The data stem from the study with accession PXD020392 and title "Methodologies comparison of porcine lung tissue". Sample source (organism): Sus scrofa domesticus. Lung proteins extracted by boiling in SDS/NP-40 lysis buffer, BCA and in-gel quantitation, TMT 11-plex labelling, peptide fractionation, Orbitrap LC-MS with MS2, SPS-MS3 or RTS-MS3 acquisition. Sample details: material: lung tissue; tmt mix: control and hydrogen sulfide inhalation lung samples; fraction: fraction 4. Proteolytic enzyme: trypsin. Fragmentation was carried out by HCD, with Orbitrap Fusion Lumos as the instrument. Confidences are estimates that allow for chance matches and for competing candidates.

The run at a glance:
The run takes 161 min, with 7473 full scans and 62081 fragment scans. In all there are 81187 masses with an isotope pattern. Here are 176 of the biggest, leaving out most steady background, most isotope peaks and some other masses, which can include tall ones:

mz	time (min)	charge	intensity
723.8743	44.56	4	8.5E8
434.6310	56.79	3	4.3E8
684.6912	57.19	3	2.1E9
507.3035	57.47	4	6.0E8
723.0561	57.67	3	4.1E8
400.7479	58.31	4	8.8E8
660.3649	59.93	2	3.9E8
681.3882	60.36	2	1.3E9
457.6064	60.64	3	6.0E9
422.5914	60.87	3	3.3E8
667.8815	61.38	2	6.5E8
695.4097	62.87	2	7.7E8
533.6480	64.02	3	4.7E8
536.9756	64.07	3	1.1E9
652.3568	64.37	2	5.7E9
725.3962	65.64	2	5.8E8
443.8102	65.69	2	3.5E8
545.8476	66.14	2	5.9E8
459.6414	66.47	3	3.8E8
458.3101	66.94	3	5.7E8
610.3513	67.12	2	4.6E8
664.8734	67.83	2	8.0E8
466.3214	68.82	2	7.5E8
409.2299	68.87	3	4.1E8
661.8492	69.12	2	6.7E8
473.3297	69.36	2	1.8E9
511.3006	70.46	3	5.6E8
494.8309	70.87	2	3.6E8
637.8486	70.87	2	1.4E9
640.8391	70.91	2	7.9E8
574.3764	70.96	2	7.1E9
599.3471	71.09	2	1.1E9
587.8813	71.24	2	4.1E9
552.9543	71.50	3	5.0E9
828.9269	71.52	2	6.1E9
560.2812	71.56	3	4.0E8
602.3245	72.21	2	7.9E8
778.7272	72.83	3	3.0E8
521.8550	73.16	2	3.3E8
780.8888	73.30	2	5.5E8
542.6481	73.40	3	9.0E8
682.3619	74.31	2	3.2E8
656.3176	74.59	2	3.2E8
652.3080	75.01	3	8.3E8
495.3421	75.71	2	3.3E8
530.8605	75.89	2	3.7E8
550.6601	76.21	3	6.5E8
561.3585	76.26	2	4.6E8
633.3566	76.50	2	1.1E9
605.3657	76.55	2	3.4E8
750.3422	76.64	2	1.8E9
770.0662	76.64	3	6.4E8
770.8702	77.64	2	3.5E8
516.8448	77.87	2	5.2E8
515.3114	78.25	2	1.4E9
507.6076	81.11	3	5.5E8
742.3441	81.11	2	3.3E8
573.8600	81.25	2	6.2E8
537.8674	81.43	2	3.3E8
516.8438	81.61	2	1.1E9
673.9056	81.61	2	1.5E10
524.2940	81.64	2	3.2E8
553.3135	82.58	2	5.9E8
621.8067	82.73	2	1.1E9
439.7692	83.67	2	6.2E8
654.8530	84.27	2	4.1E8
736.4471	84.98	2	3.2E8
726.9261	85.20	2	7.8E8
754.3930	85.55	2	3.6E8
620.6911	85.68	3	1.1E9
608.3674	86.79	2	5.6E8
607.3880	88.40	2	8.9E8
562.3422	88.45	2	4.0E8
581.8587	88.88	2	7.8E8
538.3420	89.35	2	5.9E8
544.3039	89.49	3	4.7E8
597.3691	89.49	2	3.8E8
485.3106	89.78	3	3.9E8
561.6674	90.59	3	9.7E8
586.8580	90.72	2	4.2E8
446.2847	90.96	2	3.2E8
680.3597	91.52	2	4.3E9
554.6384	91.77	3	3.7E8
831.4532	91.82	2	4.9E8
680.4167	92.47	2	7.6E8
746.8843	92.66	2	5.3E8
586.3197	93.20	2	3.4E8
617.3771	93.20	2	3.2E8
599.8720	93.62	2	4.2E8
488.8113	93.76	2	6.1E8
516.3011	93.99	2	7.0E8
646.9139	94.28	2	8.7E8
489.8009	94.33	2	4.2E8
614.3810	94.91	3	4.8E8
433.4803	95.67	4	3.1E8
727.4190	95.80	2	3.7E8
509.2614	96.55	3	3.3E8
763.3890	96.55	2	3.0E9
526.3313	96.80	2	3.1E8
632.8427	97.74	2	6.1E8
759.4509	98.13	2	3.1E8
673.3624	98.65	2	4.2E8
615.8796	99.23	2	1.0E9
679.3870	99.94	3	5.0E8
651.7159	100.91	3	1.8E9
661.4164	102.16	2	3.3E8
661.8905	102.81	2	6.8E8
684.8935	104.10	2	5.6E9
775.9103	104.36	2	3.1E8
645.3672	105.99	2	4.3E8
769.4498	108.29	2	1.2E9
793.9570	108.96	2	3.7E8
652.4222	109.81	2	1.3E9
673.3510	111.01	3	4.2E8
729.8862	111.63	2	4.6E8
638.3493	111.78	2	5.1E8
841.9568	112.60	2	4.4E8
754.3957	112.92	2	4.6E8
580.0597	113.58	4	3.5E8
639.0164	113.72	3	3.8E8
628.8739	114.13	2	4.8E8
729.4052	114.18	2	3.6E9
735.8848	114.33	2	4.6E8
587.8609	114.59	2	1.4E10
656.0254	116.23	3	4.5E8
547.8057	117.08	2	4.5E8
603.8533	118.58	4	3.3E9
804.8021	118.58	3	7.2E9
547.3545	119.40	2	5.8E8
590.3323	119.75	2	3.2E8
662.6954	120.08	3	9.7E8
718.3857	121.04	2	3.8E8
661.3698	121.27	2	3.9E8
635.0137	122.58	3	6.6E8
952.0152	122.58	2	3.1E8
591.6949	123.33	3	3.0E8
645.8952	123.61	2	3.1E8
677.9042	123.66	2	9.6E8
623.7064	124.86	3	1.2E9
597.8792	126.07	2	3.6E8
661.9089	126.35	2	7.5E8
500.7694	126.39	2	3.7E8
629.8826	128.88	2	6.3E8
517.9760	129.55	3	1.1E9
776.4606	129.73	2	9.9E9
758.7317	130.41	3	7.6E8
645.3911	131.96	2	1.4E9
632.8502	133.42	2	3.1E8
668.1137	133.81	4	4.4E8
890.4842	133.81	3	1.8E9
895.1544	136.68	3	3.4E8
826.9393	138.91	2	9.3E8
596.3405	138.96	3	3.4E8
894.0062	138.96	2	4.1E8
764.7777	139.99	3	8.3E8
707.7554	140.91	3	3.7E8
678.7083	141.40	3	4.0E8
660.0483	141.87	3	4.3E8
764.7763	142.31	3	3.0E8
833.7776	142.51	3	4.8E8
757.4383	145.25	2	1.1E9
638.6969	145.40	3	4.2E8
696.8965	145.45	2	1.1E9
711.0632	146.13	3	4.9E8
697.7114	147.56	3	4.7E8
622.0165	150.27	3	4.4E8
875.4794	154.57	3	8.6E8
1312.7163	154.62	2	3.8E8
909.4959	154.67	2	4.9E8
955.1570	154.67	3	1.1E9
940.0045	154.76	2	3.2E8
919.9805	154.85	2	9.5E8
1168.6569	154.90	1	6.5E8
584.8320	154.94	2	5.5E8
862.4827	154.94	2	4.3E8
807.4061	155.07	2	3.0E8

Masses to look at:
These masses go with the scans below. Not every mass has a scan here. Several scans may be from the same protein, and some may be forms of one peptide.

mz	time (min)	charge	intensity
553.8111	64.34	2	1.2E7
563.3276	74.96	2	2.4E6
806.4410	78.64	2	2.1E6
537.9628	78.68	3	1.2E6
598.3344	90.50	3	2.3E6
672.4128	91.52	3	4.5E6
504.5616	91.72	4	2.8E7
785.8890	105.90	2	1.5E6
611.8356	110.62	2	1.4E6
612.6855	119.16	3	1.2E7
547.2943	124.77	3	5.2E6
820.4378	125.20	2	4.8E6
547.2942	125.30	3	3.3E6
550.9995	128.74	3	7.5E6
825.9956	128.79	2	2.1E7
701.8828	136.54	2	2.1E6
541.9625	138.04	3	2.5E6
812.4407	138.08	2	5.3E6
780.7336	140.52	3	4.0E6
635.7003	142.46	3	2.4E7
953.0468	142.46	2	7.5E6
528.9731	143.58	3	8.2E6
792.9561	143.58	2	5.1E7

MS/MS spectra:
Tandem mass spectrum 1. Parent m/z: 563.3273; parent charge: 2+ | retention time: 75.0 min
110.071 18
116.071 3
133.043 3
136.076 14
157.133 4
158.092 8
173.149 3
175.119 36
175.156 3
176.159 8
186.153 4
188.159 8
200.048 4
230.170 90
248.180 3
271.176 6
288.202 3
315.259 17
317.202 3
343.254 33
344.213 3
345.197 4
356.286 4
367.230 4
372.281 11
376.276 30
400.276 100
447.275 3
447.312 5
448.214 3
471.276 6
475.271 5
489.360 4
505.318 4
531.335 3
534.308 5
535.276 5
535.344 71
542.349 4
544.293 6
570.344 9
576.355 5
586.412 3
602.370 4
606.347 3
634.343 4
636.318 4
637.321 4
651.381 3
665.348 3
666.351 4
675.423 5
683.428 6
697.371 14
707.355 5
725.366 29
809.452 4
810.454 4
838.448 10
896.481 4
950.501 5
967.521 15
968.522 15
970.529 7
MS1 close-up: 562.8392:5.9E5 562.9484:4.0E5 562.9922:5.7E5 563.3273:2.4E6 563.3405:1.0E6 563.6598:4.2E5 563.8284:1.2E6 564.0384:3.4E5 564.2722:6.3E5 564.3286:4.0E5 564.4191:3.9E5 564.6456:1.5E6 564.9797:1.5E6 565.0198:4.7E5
Hits:
#1 [TMT6plex]-SGTSYLIR, near certain, 98%
Protein: Collagen alpha-5(VI) chain (COL6A5, A0A8D1H7U8)
What each peak is:
ion	m/z
immonium Y	136.076
y1-NH3	158.092
y1	175.119
cleaved tag	230.170
y2-NH3	271.176
y2	288.202
b1	317.202
a3	447.275
b3	475.271
b4-H2O	544.293
y5	651.381
a5	697.371
b5-H2O	707.355
b5	725.366
y7	809.452
a6	810.454
b6	838.448

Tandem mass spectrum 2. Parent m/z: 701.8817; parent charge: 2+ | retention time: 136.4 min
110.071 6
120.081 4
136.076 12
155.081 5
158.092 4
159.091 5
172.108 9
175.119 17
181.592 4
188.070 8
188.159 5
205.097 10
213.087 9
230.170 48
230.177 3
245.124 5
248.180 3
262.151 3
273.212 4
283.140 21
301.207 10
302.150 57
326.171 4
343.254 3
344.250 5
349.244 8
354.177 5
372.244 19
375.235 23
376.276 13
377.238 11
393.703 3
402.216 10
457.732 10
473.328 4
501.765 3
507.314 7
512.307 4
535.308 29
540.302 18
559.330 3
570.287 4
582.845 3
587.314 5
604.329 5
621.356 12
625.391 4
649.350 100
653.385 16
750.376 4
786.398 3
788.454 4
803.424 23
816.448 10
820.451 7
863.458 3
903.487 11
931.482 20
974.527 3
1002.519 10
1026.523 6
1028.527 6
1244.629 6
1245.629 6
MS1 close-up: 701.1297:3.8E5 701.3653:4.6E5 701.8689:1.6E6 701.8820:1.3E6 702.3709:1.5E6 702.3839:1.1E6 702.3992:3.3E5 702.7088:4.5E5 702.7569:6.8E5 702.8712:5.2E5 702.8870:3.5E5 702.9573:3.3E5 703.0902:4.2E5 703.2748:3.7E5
Hits:
#1 [TMT6plex]-FYLYPDISR, likely, 75%
#2 [TMT6plex]-FYLYPDLSR, long shot, 20%
These differ only by I and L, which have the same mass.
Protein: Transporter (SLC6A6, A0A5K1V0Y8)
What each peak is (best match):
ion	m/z
immonium F	120.081
immonium Y	136.076
y1-NH3	158.092
y1	175.119
cleaved tag	230.170
y2-NH3	245.124
y2	262.151
int PDI	326.171
a1	349.244
y3	375.235
b1	377.238
a2	512.307
b2	540.302
y5-NH3	570.287
y5	587.314
a3	625.391
b3	653.385
y6	750.376
a4	788.454
b4	816.448
y7	863.458
y8	1026.523
b6	1028.527

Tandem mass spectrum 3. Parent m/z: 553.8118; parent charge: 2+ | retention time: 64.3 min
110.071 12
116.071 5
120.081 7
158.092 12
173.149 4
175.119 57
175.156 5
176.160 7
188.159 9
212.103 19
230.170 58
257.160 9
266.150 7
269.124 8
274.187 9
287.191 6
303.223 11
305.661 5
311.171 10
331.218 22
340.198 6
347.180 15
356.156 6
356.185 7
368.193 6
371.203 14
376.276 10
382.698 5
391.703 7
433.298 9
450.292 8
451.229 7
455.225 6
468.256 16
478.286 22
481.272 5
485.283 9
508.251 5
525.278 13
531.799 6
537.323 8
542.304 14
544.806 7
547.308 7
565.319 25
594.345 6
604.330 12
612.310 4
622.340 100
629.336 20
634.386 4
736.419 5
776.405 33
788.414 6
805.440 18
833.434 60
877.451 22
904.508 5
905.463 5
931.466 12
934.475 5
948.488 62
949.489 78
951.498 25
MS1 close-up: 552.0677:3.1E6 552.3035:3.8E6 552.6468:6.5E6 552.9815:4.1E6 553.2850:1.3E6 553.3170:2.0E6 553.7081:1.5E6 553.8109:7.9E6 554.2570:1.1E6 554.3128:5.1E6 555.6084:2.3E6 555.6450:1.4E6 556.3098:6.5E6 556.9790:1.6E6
Hits:
#1 [TMT6plex]-TFSGPNVR, near certain, 99%
Protein: Collagen alpha-5(VI) chain (COL6A5, A0A8D1H7U8)
What each peak is:
ion	m/z
immonium F	120.081
y1-NH3	158.092
y1	175.119
int PN	212.103
cleaved tag	230.170
y2-NH3	257.160
int GPN	269.124
y2	274.187
a1	303.223
int PNV	311.171
b1	331.218
int SGPN	356.156
int GPNV	368.193
y3-NH3	371.203
a2	450.292
y4-NH3	468.256
b2	478.286
y4	485.283
y5-NH3	525.278
a3	537.323
y5	542.304
parent-H2O(2+)	544.806
b3-H2O	547.308
b3	565.319
a4	594.345
b4-H2O	604.330
y6-NH3	612.310
b4	622.340
y6	629.336
y7	776.405
a6	805.440
b6	833.434

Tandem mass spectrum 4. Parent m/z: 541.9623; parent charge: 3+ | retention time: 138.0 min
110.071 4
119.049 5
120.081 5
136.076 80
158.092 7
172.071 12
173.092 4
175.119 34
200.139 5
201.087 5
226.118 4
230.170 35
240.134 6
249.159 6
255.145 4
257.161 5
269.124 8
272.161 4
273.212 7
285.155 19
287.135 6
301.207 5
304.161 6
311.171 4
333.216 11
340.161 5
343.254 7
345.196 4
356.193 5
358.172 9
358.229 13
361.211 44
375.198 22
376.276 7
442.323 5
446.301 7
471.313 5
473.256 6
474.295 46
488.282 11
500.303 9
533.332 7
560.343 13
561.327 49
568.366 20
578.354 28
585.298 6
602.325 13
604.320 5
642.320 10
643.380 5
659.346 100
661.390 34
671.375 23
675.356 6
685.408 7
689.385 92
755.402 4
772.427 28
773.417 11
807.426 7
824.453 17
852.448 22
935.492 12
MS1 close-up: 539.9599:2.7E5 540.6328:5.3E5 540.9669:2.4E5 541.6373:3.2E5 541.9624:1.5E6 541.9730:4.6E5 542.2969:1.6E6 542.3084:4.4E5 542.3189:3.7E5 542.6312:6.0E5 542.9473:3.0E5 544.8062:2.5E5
Hits:
#1 [TMT6plex]-MLSQYLGNIAER, near certain, 99%
Protein: Collagen alpha-5(VI) chain (COL6A5, A0A8D1H7U8)
What each peak is:
ion	m/z
immonium Y	136.076
y1-NH3	158.092
int GN	172.071
int AE-CO	173.092
y1	175.119
int AE	201.087
cleaved tag	230.170
int LGN	285.155
y2-NH3	287.135
y2	304.161
a1	333.216
int GNIA	356.193
y3-NH3	358.172
b1	361.211
y3	375.198
a2	446.301
b2	474.295
y4	488.282
a3	533.332
b3	561.327
y5-NH3	585.298
y5	602.325
y6-NH3	642.320
y6	659.346
a4	661.390
b4-H2O	671.375
b4	689.385
y7-NH3	755.402
y7	772.427
a5	824.453
b5	852.448
y8	935.492

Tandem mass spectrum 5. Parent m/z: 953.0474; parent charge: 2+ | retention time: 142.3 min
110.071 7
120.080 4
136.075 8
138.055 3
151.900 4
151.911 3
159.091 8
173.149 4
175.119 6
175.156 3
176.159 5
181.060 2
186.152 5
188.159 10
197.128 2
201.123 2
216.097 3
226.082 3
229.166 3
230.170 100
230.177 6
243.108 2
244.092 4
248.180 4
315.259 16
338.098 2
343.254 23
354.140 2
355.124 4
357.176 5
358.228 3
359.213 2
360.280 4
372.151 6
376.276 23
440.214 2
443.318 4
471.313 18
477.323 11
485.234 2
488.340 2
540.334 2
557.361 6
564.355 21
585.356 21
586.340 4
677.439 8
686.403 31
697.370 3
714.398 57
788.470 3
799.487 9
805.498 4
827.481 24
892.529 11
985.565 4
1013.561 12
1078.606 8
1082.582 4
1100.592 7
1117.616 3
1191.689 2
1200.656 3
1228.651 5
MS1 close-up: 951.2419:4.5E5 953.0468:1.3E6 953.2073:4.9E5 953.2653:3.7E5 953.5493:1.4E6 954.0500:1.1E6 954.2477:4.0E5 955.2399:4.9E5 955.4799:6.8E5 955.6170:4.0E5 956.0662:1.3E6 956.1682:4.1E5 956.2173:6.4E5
Hits:
#1 [TMT6plex]-LQNEIWSQISTK[TMT6plex], near certain, 99%
Protein: Collagen alpha-5(VI) chain (COL6A5, A0A8D1H7U8)
What each peak is:
ion	m/z
immonium W	159.091
int IS	201.123
int SQ	216.097
int NE-H2O	226.082
cleaved tag	230.170
int QN	243.108
int NE	244.092
a1	315.259
b1	343.254
int QNE-H2O	354.140
int NEI	357.176
int QNE	372.151
y1	376.276
a2	443.318
b2	471.313
y2	477.323
int QNEI	485.234
a3	557.361
y3	564.355
b3	585.356
y4	677.439
a4	686.403
b4-NH3	697.370
b4	714.398
y5-NH3	788.470
a5	799.487
y5	805.498
b5	827.481
y6	892.529
a6	985.565
b6	1013.561
y7	1078.606
b7-H2O	1082.582
b7	1100.592
y8	1191.689
a8	1200.656
b8	1228.651

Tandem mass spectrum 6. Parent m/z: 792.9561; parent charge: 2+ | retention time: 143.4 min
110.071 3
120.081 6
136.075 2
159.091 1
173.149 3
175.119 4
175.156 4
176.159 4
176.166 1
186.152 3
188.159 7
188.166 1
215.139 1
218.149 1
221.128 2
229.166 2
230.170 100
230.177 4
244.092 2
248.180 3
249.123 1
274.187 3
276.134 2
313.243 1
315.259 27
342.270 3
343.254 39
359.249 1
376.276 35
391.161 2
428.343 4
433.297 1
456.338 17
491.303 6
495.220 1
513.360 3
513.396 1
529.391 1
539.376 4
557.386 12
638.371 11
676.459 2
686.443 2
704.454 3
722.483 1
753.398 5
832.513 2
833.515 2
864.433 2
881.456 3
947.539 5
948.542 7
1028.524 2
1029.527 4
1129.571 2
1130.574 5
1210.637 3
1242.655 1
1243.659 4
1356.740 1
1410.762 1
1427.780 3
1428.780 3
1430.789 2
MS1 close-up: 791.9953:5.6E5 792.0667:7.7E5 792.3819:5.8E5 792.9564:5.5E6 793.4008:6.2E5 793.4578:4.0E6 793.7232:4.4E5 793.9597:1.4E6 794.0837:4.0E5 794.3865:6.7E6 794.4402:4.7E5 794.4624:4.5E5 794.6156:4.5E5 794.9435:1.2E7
Hits:
#1 [TMT6plex]-IITFQDFDK[TMT6plex], near certain, 99%
Protein: Collagen alpha-5(VI) chain (COL6A5, A0A8D1H7U8)
What each peak is:
ion	m/z
immonium F	120.081
int IT	215.139
int TF-CO	221.128
cleaved tag	230.170
int QD	244.092
int TF	249.123
int FQ	276.134
a1	315.259
b1	343.254
y1-NH3	359.249
y1	376.276
int FQD	391.161
a2	428.343
b2	456.338
y2	491.303
a3	529.391
b3-H2O	539.376
b3	557.386
y3	638.371
a4	676.459
b4-H2O	686.443
b4	704.454
y4	753.398
b5	832.513
y5-NH3	864.433
y5	881.456
b6	947.539
y6	1028.524
y7	1129.571
y8	1242.655

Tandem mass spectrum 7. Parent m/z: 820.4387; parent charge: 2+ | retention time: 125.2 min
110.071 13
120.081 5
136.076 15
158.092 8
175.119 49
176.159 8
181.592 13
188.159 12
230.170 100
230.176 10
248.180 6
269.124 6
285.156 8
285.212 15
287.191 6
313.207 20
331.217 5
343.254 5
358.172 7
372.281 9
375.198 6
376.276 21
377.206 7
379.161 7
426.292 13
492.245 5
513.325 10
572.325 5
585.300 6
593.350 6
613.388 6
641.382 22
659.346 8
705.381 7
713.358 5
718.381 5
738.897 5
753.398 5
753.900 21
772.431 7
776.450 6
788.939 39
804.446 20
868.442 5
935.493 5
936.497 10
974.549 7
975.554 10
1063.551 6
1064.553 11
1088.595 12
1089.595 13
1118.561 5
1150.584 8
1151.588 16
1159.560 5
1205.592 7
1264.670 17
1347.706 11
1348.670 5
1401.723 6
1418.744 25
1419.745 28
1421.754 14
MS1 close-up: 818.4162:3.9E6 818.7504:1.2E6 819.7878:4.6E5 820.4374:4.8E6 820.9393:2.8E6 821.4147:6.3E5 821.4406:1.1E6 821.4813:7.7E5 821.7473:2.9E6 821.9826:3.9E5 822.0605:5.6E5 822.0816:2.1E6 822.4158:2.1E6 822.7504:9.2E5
Relative to scan 4, the neutral mass is about 16.00 Da heavier. The peaks in common include that scan's y1, y3, y6, y7 and y8. Shifted by that mass: scan 4's b1 to 377.206, b4 to 705.381, b5 to 868.442.
Hits:
#1 [TMT6plex]-M[Oxidation]LSQYLGNIAER, near certain, 99%
Protein: Collagen alpha-5(VI) chain (COL6A5, A0A8D1H7U8)
What each peak is:
ion	m/z
immonium Y	136.076
y1-NH3	158.092
y1	175.119
cleaved tag	230.170
y3-NH3	358.172
y3	375.198
b1	377.206
b2-CH4SO	426.292
b3-CH4SO	513.325
y5-NH3	585.300
b4-CH4SO	641.382
y6	659.346
b4	705.381
y7	772.431
b5-CH4SO	804.446
b5	868.442
y8	935.493
b7-CH4SO	974.549
y9	1063.551
b8-CH4SO	1088.595
b8-CH4SO iso1	1089.595
y10	1150.584

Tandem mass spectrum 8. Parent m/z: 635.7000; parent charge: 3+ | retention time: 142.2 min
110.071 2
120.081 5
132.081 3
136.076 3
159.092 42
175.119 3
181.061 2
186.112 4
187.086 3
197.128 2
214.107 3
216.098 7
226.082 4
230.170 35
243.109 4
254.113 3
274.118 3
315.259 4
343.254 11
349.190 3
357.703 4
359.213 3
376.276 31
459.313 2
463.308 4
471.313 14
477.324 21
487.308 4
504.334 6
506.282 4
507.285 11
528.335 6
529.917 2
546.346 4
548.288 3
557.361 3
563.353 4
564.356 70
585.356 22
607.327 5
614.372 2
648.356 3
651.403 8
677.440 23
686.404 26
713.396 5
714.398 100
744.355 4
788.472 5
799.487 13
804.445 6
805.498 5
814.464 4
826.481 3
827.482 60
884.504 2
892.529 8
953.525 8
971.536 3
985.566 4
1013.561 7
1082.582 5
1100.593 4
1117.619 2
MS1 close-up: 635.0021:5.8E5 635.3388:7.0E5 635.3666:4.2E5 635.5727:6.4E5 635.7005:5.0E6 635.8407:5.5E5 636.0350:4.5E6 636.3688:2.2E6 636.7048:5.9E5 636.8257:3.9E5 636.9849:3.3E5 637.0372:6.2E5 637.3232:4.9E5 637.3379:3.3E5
The same neutral mass as scan 5, in a different charge state and at about the same time. The peaks in common include that scan's b6, b7, y1, y2, y3, y4, y5 and y6.
Hits:
#1 [TMT6plex]-LQNEIWSQISTK[TMT6plex], near certain, 99%
Protein: Collagen alpha-5(VI) chain (COL6A5, A0A8D1H7U8)
What each peak is:
ion	m/z
immonium W	159.092
int SQ	216.098
cleaved tag	230.170
int QN	243.109
int WS	274.118
a1	315.259
b1	343.254
y1	376.276
y2-H2O	459.313
b2	471.313
y2	477.324
y3-H2O	546.346
a3	557.361
y3	564.356
b3	585.356
y4	677.440
a4	686.404
b4	714.398
y5-NH3	788.472
a5	799.487
y5	805.498
b5	827.482
y6	892.529
a6	985.566
b6	1013.561
b7-H2O	1082.582
b7	1100.593

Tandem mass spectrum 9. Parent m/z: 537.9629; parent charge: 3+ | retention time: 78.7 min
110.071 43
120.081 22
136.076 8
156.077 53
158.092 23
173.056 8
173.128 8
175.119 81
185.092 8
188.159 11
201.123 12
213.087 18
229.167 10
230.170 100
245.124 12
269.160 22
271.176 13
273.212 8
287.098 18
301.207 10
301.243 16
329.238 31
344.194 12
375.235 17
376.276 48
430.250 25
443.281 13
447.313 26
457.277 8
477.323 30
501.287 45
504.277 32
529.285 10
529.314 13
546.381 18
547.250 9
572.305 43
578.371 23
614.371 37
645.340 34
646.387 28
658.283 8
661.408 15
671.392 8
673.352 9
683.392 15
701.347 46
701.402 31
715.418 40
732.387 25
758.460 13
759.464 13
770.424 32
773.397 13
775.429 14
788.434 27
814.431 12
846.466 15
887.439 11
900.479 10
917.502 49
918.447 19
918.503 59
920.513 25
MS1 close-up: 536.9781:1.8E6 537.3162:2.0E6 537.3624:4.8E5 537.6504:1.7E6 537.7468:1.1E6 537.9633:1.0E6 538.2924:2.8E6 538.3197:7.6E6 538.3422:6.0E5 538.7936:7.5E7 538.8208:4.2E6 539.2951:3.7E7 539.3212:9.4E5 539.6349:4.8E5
Hits:
#1 [TMT6plex]-VNSDQNFTTK[TMT6plex], near certain, 99%
Protein: Collagen alpha-5(VI) chain (COL6A5, A0A8D1H7U8)
What each peak is:
ion	m/z
immonium F	120.081
cleaved tag	230.170
a1	301.243
b1	329.238
y1	376.276
b2	443.281
y2	477.323
y3	578.371
b4	645.340
b5	773.397
b6	887.439
Likely interfering peptide: [TMT6plex]-AEALSSLR, charge 2, m/z 538.32; its peaks: y1 175.119, y3 375.235, b2 430.250, b3 501.287, b4 614.371, y6 646.387, b5 701.402, y7 775.429, b6 788.434

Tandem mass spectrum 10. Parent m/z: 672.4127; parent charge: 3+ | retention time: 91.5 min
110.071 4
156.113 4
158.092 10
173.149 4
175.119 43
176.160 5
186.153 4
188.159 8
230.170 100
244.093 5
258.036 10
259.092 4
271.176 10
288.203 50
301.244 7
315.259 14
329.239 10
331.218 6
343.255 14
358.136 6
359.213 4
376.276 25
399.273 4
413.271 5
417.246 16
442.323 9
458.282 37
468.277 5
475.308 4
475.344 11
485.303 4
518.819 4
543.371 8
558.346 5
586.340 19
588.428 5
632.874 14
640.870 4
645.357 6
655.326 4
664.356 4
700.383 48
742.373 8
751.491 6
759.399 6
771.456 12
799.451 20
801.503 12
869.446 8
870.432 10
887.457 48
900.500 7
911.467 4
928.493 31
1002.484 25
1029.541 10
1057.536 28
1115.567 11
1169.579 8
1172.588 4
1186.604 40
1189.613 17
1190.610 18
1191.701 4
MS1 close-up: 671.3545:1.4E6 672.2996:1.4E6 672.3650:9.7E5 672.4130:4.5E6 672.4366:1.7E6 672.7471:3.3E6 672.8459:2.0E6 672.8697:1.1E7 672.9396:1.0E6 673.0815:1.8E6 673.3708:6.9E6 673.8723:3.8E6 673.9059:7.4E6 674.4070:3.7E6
Hits:
#1 [TMT6plex]-THK[TMT6plex]PNLDYIVK[TMT6plex], very likely, 90%
Protein: Collagen alpha-5(VI) chain (COL6A5, A0A8D1H7U8)
What each peak is:
ion	m/z
immonium H	110.071
cleaved tag	230.170
b1	331.218
y1	376.276
b3(2+)	413.271
b2	468.277
y2	475.344
b5(2+)	518.819
y3	588.428
b7(2+)	632.874
y4	751.491
Likely interfering peptide: [TMT6plex]-IDQNVEELR, charge 2, m/z 672.87; its peaks: y1 175.119, y2 288.203, y3 417.246, b2 458.282, b3 586.340, y5 645.357, b4 700.383, y6 759.399, b5 799.451, y7 887.457, b6 928.493, y8 1002.484, b7 1057.536

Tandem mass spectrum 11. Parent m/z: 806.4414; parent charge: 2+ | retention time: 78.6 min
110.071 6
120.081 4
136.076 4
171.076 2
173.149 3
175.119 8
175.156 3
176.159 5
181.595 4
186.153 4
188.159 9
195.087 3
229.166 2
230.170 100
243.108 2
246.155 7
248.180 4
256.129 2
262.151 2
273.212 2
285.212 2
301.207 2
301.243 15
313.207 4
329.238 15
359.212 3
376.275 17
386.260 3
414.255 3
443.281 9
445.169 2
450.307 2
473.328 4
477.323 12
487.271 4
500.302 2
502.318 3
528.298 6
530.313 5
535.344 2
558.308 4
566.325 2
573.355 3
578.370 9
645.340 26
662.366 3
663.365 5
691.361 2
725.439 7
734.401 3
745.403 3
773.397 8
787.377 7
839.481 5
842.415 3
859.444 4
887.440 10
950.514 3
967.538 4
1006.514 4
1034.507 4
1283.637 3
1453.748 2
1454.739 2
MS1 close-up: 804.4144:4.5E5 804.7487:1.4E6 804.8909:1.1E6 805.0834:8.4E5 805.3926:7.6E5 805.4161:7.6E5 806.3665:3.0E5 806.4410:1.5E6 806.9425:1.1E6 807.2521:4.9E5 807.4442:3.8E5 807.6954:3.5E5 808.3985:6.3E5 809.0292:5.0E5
Same neutral mass as scan 9, at another charge and at about the same time. The peaks in common include that scan's b1, b2, b4, b5, b6, y1, y2 and y3.
Hits:
#1 [TMT6plex]-VNSDQNFTTK[TMT6plex], near certain, 99%
Protein: Collagen alpha-5(VI) chain (COL6A5, A0A8D1H7U8)
What each peak is:
ion	m/z
immonium F	120.081
cleaved tag	230.170
a1	301.243
b1	329.238
y1	376.275
b2	443.281
int NSDQ	445.169
y2	477.323
a3	502.318
b3	530.313
y3	578.370
b4	645.340
y4	725.439
a5	745.403
b5	773.397
y5	839.481
a6	859.444
b6	887.440
y6-NH3	950.514
y6	967.538
a7	1006.514
b7	1034.507
y9	1283.637

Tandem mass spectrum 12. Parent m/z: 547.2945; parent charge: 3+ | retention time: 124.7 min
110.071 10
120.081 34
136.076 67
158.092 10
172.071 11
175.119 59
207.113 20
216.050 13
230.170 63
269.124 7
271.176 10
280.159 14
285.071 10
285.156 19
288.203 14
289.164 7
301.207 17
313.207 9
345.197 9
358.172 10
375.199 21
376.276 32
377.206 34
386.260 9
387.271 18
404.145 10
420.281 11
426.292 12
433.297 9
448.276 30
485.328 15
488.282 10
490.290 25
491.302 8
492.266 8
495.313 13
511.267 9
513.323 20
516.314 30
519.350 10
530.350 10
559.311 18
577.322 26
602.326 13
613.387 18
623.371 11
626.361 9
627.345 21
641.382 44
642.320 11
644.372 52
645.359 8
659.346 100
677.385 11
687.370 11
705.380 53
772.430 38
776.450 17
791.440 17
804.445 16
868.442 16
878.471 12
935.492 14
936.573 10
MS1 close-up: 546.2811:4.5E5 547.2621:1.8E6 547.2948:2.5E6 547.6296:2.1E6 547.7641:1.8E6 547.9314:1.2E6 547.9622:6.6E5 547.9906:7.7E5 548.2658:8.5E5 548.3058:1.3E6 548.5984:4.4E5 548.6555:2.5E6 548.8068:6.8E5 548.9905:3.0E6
Same neutral mass as scan 7, in a different charge state and at about the same time. Shared peaks include that scan's b1, b4, b5, y1, y3, y6, y7 and y8.
Hits:
#1 [TMT6plex]-M[Oxidation]LSQYLGNIAER, near certain, 99%
Protein: Collagen alpha-5(VI) chain (COL6A5, A0A8D1H7U8)
What each peak is:
ion	m/z
immonium Y	136.076
y1-NH3	158.092
int GN	172.071
y1	175.119
cleaved tag	230.170
int LGN	285.156
y3-NH3	358.172
y3	375.199
b1	377.206
b2-CH4SO	426.292
y4	488.282
b2	490.290
b3-CH4SO	513.323
b3-H2O	559.311
b3	577.322
y5	602.326
b4-CH4SO	641.382
y6-NH3	642.320
y6	659.346
a4	677.385
b4-H2O	687.370
b4	705.380
y7	772.430
b5-CH4SO	804.445
b5	868.442
y8	935.492

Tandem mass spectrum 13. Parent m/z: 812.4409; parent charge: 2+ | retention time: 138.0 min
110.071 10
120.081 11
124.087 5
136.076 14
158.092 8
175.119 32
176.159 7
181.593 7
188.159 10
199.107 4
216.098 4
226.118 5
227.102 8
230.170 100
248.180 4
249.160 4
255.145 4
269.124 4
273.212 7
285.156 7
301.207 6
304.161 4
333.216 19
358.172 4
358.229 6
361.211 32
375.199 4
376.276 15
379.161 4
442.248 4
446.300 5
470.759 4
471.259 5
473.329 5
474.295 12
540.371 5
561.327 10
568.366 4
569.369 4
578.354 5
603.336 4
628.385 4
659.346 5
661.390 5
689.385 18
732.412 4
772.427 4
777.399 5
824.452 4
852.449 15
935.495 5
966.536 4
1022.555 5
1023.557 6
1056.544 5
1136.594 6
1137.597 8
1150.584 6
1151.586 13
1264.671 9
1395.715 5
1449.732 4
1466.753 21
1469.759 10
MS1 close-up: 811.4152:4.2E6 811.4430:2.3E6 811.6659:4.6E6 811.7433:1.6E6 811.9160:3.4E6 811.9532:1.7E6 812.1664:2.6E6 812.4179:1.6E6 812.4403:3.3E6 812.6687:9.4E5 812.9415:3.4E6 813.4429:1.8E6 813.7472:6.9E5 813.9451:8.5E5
Same neutral mass as scan 4, at another charge and at about the same time. Shared peaks include that scan's b4, b5, y1, y2, y3, y6, y7 and y8.
Hits:
#1 [TMT6plex]-MLSQYLGNIAER, near certain, 99%
Protein: Collagen alpha-5(VI) chain (COL6A5, A0A8D1H7U8)
What each peak is:
ion	m/z
immonium Y	136.076
y1-NH3	158.092
y1	175.119
cleaved tag	230.170
int LGN	285.156
y2	304.161
a1	333.216
y3-NH3	358.172
b1	361.211
y3	375.199
int SQY	379.161
a2	446.300
y4-NH3	471.259
b2	474.295
b3	561.327
y6	659.346
a4	661.390
b4	689.385
y7	772.427
a5	824.452
b5	852.449
y8	935.495
b7	1022.555
b7 iso1	1023.557
b8	1136.594
y10	1150.584

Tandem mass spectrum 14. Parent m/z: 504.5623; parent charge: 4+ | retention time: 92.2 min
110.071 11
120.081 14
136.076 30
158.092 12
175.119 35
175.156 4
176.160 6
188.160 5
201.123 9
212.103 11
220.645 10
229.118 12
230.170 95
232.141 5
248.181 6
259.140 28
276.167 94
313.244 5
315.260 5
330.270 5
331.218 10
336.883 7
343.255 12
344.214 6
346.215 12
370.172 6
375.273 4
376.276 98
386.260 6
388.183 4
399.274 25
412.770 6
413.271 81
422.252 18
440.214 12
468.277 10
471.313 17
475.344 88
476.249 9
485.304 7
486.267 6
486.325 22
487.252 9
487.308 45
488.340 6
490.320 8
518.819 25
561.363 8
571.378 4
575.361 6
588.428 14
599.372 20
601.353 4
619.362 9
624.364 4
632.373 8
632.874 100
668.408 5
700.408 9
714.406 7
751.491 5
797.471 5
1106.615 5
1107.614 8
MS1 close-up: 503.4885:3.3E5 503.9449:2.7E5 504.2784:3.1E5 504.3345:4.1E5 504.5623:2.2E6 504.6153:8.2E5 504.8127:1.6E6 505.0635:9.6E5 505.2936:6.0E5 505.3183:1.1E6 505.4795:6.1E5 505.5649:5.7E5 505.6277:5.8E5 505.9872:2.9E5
Same neutral mass as scan 10, at another charge. Shared peaks include scan 10's b2, b3(2+), b5(2+), b7(2+), y1, y2, y3 and y4.
Hits:
#1 [TMT6plex]-THK[TMT6plex]PNLDYIVK[TMT6plex], near certain, 99%
Protein: Collagen alpha-5(VI) chain (COL6A5, A0A8D1H7U8)
What each peak is:
ion	m/z
immonium H	110.071
immonium Y	136.076
int LD-CO	201.123
int PN	212.103
int LD	229.118
cleaved tag	230.170
b1	331.218
b5(3+)	346.215
y1	376.276
b3(2+)	413.271
b7(3+)	422.252
int PNLD	440.214
b2	468.277
y2	475.344
b5(2+)	518.819
b6(2+)	575.361
y3	588.428
b7-NH3(2+)	624.364
b7(2+)	632.874
b8(2+)	714.406
y4	751.491

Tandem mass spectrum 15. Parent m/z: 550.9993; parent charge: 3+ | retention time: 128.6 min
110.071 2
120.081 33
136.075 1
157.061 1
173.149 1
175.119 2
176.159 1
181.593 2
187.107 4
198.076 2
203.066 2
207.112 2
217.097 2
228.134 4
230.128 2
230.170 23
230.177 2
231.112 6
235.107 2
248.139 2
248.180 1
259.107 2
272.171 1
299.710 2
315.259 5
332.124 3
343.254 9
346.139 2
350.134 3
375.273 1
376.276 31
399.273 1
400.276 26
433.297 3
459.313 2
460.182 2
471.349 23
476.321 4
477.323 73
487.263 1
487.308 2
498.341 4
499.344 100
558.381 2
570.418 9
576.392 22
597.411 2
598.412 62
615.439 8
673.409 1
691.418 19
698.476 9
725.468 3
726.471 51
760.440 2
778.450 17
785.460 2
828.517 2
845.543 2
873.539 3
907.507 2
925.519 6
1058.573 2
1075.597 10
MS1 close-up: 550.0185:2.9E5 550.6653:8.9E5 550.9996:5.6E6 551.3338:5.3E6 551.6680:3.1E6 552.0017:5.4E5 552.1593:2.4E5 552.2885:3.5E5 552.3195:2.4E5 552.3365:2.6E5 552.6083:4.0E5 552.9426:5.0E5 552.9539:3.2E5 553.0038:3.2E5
Hits:
#1 [TMT6plex]-IGVVQFSDVTK[TMT6plex], near certain, 99%
Protein: Collagen alpha-5(VI) chain (COL6A5, A0A8D1H7U8)
What each peak is:
ion	m/z
immonium F	120.081
int SD	203.066
int FS-CO	207.112
int FS-H2O	217.097
int VQ	228.134
cleaved tag	230.170
int FS	235.107
a1	315.259
int FSD-H2O	332.124
b1	343.254
int FSD	350.134
y1	376.276
b2	400.276
y2-H2O	459.313
a3	471.349
y2	477.323
b3	499.344
y3-H2O	558.381
a4	570.418
y3	576.392
b4	598.412
y4-H2O	673.409
y4	691.418
a5	698.476
b5	726.471
y5-H2O	760.440
y5	778.450
a6	845.543
b6	873.539
y6-H2O	907.507
y6	925.519
b8-NH3	1058.573
b8	1075.597

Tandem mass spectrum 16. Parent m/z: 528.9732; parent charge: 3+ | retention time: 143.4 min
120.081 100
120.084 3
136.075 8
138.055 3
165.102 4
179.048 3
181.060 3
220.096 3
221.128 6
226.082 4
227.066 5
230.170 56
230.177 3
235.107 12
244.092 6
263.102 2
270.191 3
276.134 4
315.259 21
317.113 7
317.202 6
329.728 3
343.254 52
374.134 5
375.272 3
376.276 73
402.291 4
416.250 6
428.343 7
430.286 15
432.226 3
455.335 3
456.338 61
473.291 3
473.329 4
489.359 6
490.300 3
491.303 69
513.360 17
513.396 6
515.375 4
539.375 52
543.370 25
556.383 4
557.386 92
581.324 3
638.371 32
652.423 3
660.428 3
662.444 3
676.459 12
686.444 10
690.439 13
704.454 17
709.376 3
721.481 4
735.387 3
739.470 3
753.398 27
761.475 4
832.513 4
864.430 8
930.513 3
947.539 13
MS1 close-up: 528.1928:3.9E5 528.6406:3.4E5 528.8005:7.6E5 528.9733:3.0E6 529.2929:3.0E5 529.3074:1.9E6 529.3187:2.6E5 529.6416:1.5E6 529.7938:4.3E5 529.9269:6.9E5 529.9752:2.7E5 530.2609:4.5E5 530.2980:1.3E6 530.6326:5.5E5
Same neutral mass as scan 6, in a different charge state and at about the same time. Shared peaks include scan 6's b3, b4, b5, b6, y1, y2, y3 and y4.
Hits:
#1 [TMT6plex]-IITFQDFDK[TMT6plex], near certain, 99%
Protein: Collagen alpha-5(VI) chain (COL6A5, A0A8D1H7U8)
What each peak is:
ion	m/z
immonium F	120.081
cleaved tag	230.170
int DF-CO	235.107
int QD	244.092
int DF	263.102
int FQ	276.134
a1	315.259
b1	343.254
y1	376.276
a2	428.343
y5-H2O(2+)	432.226
b2	456.338
y2-H2O	473.291
y2	491.303
b3-H2O	539.375
b3	557.386
y3	638.371
a4	676.459
b4-H2O	686.444
b4	704.454
y4-H2O	735.387
y4	753.398
b5	832.513
y5-NH3	864.430
b6-NH3	930.513
b6	947.539

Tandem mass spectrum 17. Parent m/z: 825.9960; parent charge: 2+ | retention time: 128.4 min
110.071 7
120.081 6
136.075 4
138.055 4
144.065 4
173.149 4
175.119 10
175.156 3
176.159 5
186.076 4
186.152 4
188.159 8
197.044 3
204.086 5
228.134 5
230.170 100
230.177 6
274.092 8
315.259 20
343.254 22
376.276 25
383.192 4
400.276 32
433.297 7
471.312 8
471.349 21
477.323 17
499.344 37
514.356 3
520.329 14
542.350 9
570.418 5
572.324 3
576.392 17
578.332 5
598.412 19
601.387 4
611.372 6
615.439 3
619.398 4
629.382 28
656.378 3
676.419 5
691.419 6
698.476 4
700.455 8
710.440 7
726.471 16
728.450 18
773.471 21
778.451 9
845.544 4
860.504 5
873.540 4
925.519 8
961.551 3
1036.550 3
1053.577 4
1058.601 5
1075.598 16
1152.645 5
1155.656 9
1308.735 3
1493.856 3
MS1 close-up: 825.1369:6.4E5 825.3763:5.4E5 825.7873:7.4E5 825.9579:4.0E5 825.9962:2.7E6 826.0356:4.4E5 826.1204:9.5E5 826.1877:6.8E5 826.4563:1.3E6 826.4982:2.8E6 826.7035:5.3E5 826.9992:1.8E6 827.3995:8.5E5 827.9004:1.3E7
The same neutral mass as scan 15, at another charge and at about the same time. Recurring here: that scan's b6, b8, y1, y2, y3, y4, y5 and y6.
Hits:
#1 [TMT6plex]-IGVVQFSDVTK[TMT6plex], near certain, 99%
Protein: Collagen alpha-5(VI) chain (COL6A5, A0A8D1H7U8)
What each peak is:
ion	m/z
immonium F	120.081
int VQ	228.134
cleaved tag	230.170
a1	315.259
b1	343.254
y1	376.276
b2	400.276
a3	471.349
y2	477.323
b3	499.344
a4	570.418
y3	576.392
b4	598.412
y4	691.419
a5	698.476
b5	726.471
y5	778.451
a6	845.544
b6	873.540
y6	925.519
y7-NH3	1036.550
y7	1053.577
b8	1075.598
y8	1152.645
y10	1308.735

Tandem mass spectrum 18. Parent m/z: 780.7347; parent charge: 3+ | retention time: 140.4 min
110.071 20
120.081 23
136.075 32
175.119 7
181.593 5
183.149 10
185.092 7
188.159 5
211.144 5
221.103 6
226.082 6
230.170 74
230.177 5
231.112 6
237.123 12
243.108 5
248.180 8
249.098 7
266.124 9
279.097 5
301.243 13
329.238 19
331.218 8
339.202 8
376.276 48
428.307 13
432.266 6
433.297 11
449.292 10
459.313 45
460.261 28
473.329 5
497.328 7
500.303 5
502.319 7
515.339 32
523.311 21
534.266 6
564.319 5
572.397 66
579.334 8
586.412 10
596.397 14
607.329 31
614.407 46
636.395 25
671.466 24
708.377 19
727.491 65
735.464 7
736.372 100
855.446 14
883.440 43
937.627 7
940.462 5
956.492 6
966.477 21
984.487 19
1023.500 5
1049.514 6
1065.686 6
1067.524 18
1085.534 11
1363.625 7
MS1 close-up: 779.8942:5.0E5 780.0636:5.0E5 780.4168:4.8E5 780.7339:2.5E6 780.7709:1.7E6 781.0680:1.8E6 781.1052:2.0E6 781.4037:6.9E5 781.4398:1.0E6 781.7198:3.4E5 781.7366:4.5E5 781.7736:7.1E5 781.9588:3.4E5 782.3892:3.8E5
Hits:
#1 [TMT6plex]-TEFEFTTYDNQVLM[Oxidation]K[TMT6plex], near certain, 99%
Protein: Collagen alpha-5(VI) chain (COL6A5, A0A8D1H7U8)
What each peak is:
ion	m/z
immonium F	120.081
immonium Y	136.075
cleaved tag	230.170
int NQ	243.108
int YD	279.097
b1	331.218
y1	376.276
y5(2+)	432.266
y2-CH4SO	459.313
b2	460.261
y2	523.311
y3-CH4SO	572.397
a3	579.334
b3	607.329
y3	636.395
y4-CH4SO	671.466
a4	708.377
y4	735.464
b4	736.372
a5	855.446
b5	883.440
a6	956.492
b6-H2O	966.477
b6	984.487
b7-H2O	1067.524
b7	1085.534
b9	1363.625

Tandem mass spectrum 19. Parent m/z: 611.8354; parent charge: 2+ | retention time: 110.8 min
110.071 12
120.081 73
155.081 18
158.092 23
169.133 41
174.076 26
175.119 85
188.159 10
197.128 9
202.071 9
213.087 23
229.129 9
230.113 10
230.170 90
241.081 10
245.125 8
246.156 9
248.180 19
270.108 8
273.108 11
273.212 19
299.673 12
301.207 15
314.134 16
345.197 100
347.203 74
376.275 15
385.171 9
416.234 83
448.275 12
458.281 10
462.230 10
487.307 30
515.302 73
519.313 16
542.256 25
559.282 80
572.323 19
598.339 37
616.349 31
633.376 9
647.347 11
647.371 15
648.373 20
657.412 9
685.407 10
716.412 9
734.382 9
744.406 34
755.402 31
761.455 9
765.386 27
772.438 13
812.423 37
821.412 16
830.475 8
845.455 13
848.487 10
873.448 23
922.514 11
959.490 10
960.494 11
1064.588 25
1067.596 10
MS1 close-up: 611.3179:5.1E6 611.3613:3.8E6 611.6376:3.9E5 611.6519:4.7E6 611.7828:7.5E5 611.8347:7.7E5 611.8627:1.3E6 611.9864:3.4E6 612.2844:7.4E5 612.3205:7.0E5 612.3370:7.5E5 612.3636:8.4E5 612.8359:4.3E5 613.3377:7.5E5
Hits:
#1 [TMT6plex]-LDGGLSFER, near certain, 98%
Protein: Beta-mannosidase (MANBA, A0A0B8RZE3)
What each peak is:
ion	m/z
immonium F	120.081
y1-NH3	158.092
y1	175.119
cleaved tag	230.170
b2	458.281
a3	487.307
b3	515.302
b4	572.323
a5	657.412
b5	685.407
y7	765.386
b6	772.438

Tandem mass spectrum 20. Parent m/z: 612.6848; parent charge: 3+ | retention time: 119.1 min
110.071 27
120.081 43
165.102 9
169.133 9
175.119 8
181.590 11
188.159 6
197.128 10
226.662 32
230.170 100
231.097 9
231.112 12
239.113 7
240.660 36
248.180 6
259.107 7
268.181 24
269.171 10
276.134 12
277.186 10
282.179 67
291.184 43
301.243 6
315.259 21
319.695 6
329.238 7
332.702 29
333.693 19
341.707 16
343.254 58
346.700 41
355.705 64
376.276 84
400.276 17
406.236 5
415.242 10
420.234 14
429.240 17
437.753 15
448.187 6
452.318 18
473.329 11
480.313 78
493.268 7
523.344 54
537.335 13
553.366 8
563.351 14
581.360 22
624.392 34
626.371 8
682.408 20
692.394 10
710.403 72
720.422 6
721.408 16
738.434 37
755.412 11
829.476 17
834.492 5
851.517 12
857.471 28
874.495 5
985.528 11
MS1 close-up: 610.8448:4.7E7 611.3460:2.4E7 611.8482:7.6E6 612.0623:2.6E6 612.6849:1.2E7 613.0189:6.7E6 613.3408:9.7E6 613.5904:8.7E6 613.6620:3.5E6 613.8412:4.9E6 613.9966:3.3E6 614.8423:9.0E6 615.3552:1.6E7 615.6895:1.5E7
Hits:
#1 [TMT6plex]-LHTEFQLNTFK[TMT6plex], near certain, 99%
Protein: Collagen alpha-5(VI) chain (COL6A5, A0A8D1H7U8)
What each peak is:
ion	m/z
immonium H	110.071
immonium F	120.081
cleaved tag	230.170
int TE	231.097
int HT	239.113
b2(2+)	240.660
int FQ	276.134
b3-H2O(2+)	282.179
b3(2+)	291.184
a1	315.259
b1	343.254
b4-H2O(2+)	346.700
b4(2+)	355.705
y1	376.276
b5-H2O(2+)	420.234
b5(2+)	429.240
a2	452.318
b2	480.313
b6(2+)	493.268
y2	523.344
a3	553.366
b3-H2O	563.351
b3	581.360
y3	624.392
a4	682.408
b4-H2O	692.394
b4	710.403
y4-H2O	720.422
y4-NH3	721.408
y4	738.434
a5	829.476
y5-NH3	834.492
y5	851.517
b5	857.471
b6	985.528

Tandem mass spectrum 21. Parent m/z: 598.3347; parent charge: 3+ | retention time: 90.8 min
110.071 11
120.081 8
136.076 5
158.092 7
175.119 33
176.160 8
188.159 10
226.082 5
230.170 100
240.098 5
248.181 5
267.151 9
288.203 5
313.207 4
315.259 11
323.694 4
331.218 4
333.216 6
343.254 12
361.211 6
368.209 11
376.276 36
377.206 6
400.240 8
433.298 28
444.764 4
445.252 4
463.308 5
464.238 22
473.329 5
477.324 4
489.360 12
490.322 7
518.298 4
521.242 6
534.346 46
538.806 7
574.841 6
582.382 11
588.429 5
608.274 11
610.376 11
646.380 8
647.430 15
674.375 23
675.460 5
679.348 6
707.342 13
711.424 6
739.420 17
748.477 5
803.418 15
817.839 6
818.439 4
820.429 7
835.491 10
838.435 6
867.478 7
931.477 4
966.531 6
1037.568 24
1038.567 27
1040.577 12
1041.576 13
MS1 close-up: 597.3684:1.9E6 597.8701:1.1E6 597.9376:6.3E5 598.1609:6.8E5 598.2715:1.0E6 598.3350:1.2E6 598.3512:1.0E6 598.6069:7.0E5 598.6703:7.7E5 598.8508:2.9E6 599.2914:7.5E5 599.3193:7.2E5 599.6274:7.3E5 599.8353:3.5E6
Hits:
#1 [TMT6plex]-M[Oxidation]SPIEQNTLTGK[TMT6plex], near certain, 99%
Protein: Collagen alpha-5(VI) chain (COL6A5, A0A8D1H7U8)
What each peak is:
ion	m/z
cleaved tag	230.170
y1	376.276
b1	377.206
b2-CH4SO	400.240
y2	433.298
b2	464.238
y3	534.346
b4-CH4SO	610.376
a4	646.380
y4	647.430
b4	674.375
b5-CH4SO	739.420
y5	748.477
b5	803.418
b6-CH4SO	867.478
b6	931.477

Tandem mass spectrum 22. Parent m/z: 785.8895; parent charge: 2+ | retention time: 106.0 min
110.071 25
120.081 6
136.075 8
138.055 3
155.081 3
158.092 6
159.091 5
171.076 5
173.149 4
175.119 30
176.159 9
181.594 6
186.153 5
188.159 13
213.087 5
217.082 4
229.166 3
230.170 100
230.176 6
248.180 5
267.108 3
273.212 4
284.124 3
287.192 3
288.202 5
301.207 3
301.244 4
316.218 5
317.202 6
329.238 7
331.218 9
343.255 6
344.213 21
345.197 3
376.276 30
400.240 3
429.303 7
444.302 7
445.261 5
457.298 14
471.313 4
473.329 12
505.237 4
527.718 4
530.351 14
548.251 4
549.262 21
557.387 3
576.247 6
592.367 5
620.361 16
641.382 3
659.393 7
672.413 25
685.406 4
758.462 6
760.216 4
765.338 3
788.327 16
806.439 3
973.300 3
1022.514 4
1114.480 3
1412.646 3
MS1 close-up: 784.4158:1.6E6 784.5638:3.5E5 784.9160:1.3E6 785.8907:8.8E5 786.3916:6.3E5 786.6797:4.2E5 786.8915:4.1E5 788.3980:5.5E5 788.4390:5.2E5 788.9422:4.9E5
Hits:
#1 [TMT6plex]-NLYWTDTGTDR, near certain, 99%
Protein: Low-density lipoprotein receptor-related protein (LRP6, A0A0B8RSN6)
What each peak is:
ion	m/z
immonium Y	136.075
y1-NH3	158.092
immonium W	159.091
y1	175.119
cleaved tag	230.170
a1	316.218
b1	344.213
a2	429.303
b2	457.298
y5	549.262
a3	592.367
b3	620.361
y7	765.338
b4	806.439
b6	1022.514
y9	1114.480

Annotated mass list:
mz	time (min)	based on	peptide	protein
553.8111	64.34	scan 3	[TMT6plex]-TFSGPNVR	COL6A5
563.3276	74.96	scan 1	[TMT6plex]-SGTSYLIR	COL6A5
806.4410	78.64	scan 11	[TMT6plex]-VNSDQNFTTK[TMT6plex]	COL6A5
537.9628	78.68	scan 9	[TMT6plex]-VNSDQNFTTK[TMT6plex]	COL6A5
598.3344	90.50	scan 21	[TMT6plex]-M[Oxidation]SPIEQNTLTGK[TMT6plex]	COL6A5
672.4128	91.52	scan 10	[TMT6plex]-THK[TMT6plex]PNLDYIVK[TMT6plex]	COL6A5
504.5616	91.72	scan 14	[TMT6plex]-THK[TMT6plex]PNLDYIVK[TMT6plex]	COL6A5
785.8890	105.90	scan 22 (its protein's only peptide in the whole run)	[TMT6plex]-NLYWTDTGTDR	LRP6 (rests on one peptide)
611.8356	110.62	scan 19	[TMT6plex]-LDGGLSFER	MANBA
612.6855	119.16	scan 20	[TMT6plex]-LHTEFQLNTFK[TMT6plex]	COL6A5
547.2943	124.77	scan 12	[TMT6plex]-M[Oxidation]LSQYLGNIAER	COL6A5
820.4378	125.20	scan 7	[TMT6plex]-M[Oxidation]LSQYLGNIAER	COL6A5
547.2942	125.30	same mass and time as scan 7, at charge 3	[TMT6plex]-M[Oxidation]LSQYLGNIAER	COL6A5
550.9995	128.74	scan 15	[TMT6plex]-IGVVQFSDVTK[TMT6plex]	COL6A5
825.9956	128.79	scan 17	[TMT6plex]-IGVVQFSDVTK[TMT6plex]	COL6A5
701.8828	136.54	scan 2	[TMT6plex]-FYLYPDISR (I or L uncertain)	SLC6A6
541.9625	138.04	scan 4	[TMT6plex]-MLSQYLGNIAER	COL6A5
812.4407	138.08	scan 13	[TMT6plex]-MLSQYLGNIAER	COL6A5
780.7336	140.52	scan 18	[TMT6plex]-TEFEFTTYDNQVLM[Oxidation]K[TMT6plex]	COL6A5
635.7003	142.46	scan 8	[TMT6plex]-LQNEIWSQISTK[TMT6plex]	COL6A5
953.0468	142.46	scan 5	[TMT6plex]-LQNEIWSQISTK[TMT6plex]	COL6A5
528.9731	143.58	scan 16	[TMT6plex]-IITFQDFDK[TMT6plex]	COL6A5
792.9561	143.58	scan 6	[TMT6plex]-IITFQDFDK[TMT6plex]	COL6A5

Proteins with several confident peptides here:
- Scans 1, 3, 4, 5, 6, 7, 8, 9, 10, 11, 12, 13, 14, 15, 16, 17, 18, 20 and 21: 11 peptides of Collagen alpha-5(VI) chain (COL6A5, A0A8D1H7U8). These scans cover residues 76-86, 408-419, 662-672, 693-704, 1153-1161, 1243-1252, 1366-1377, 1801-1808, 1851-1858, 2020-2034 and 2134-2144 of its 2593 residues.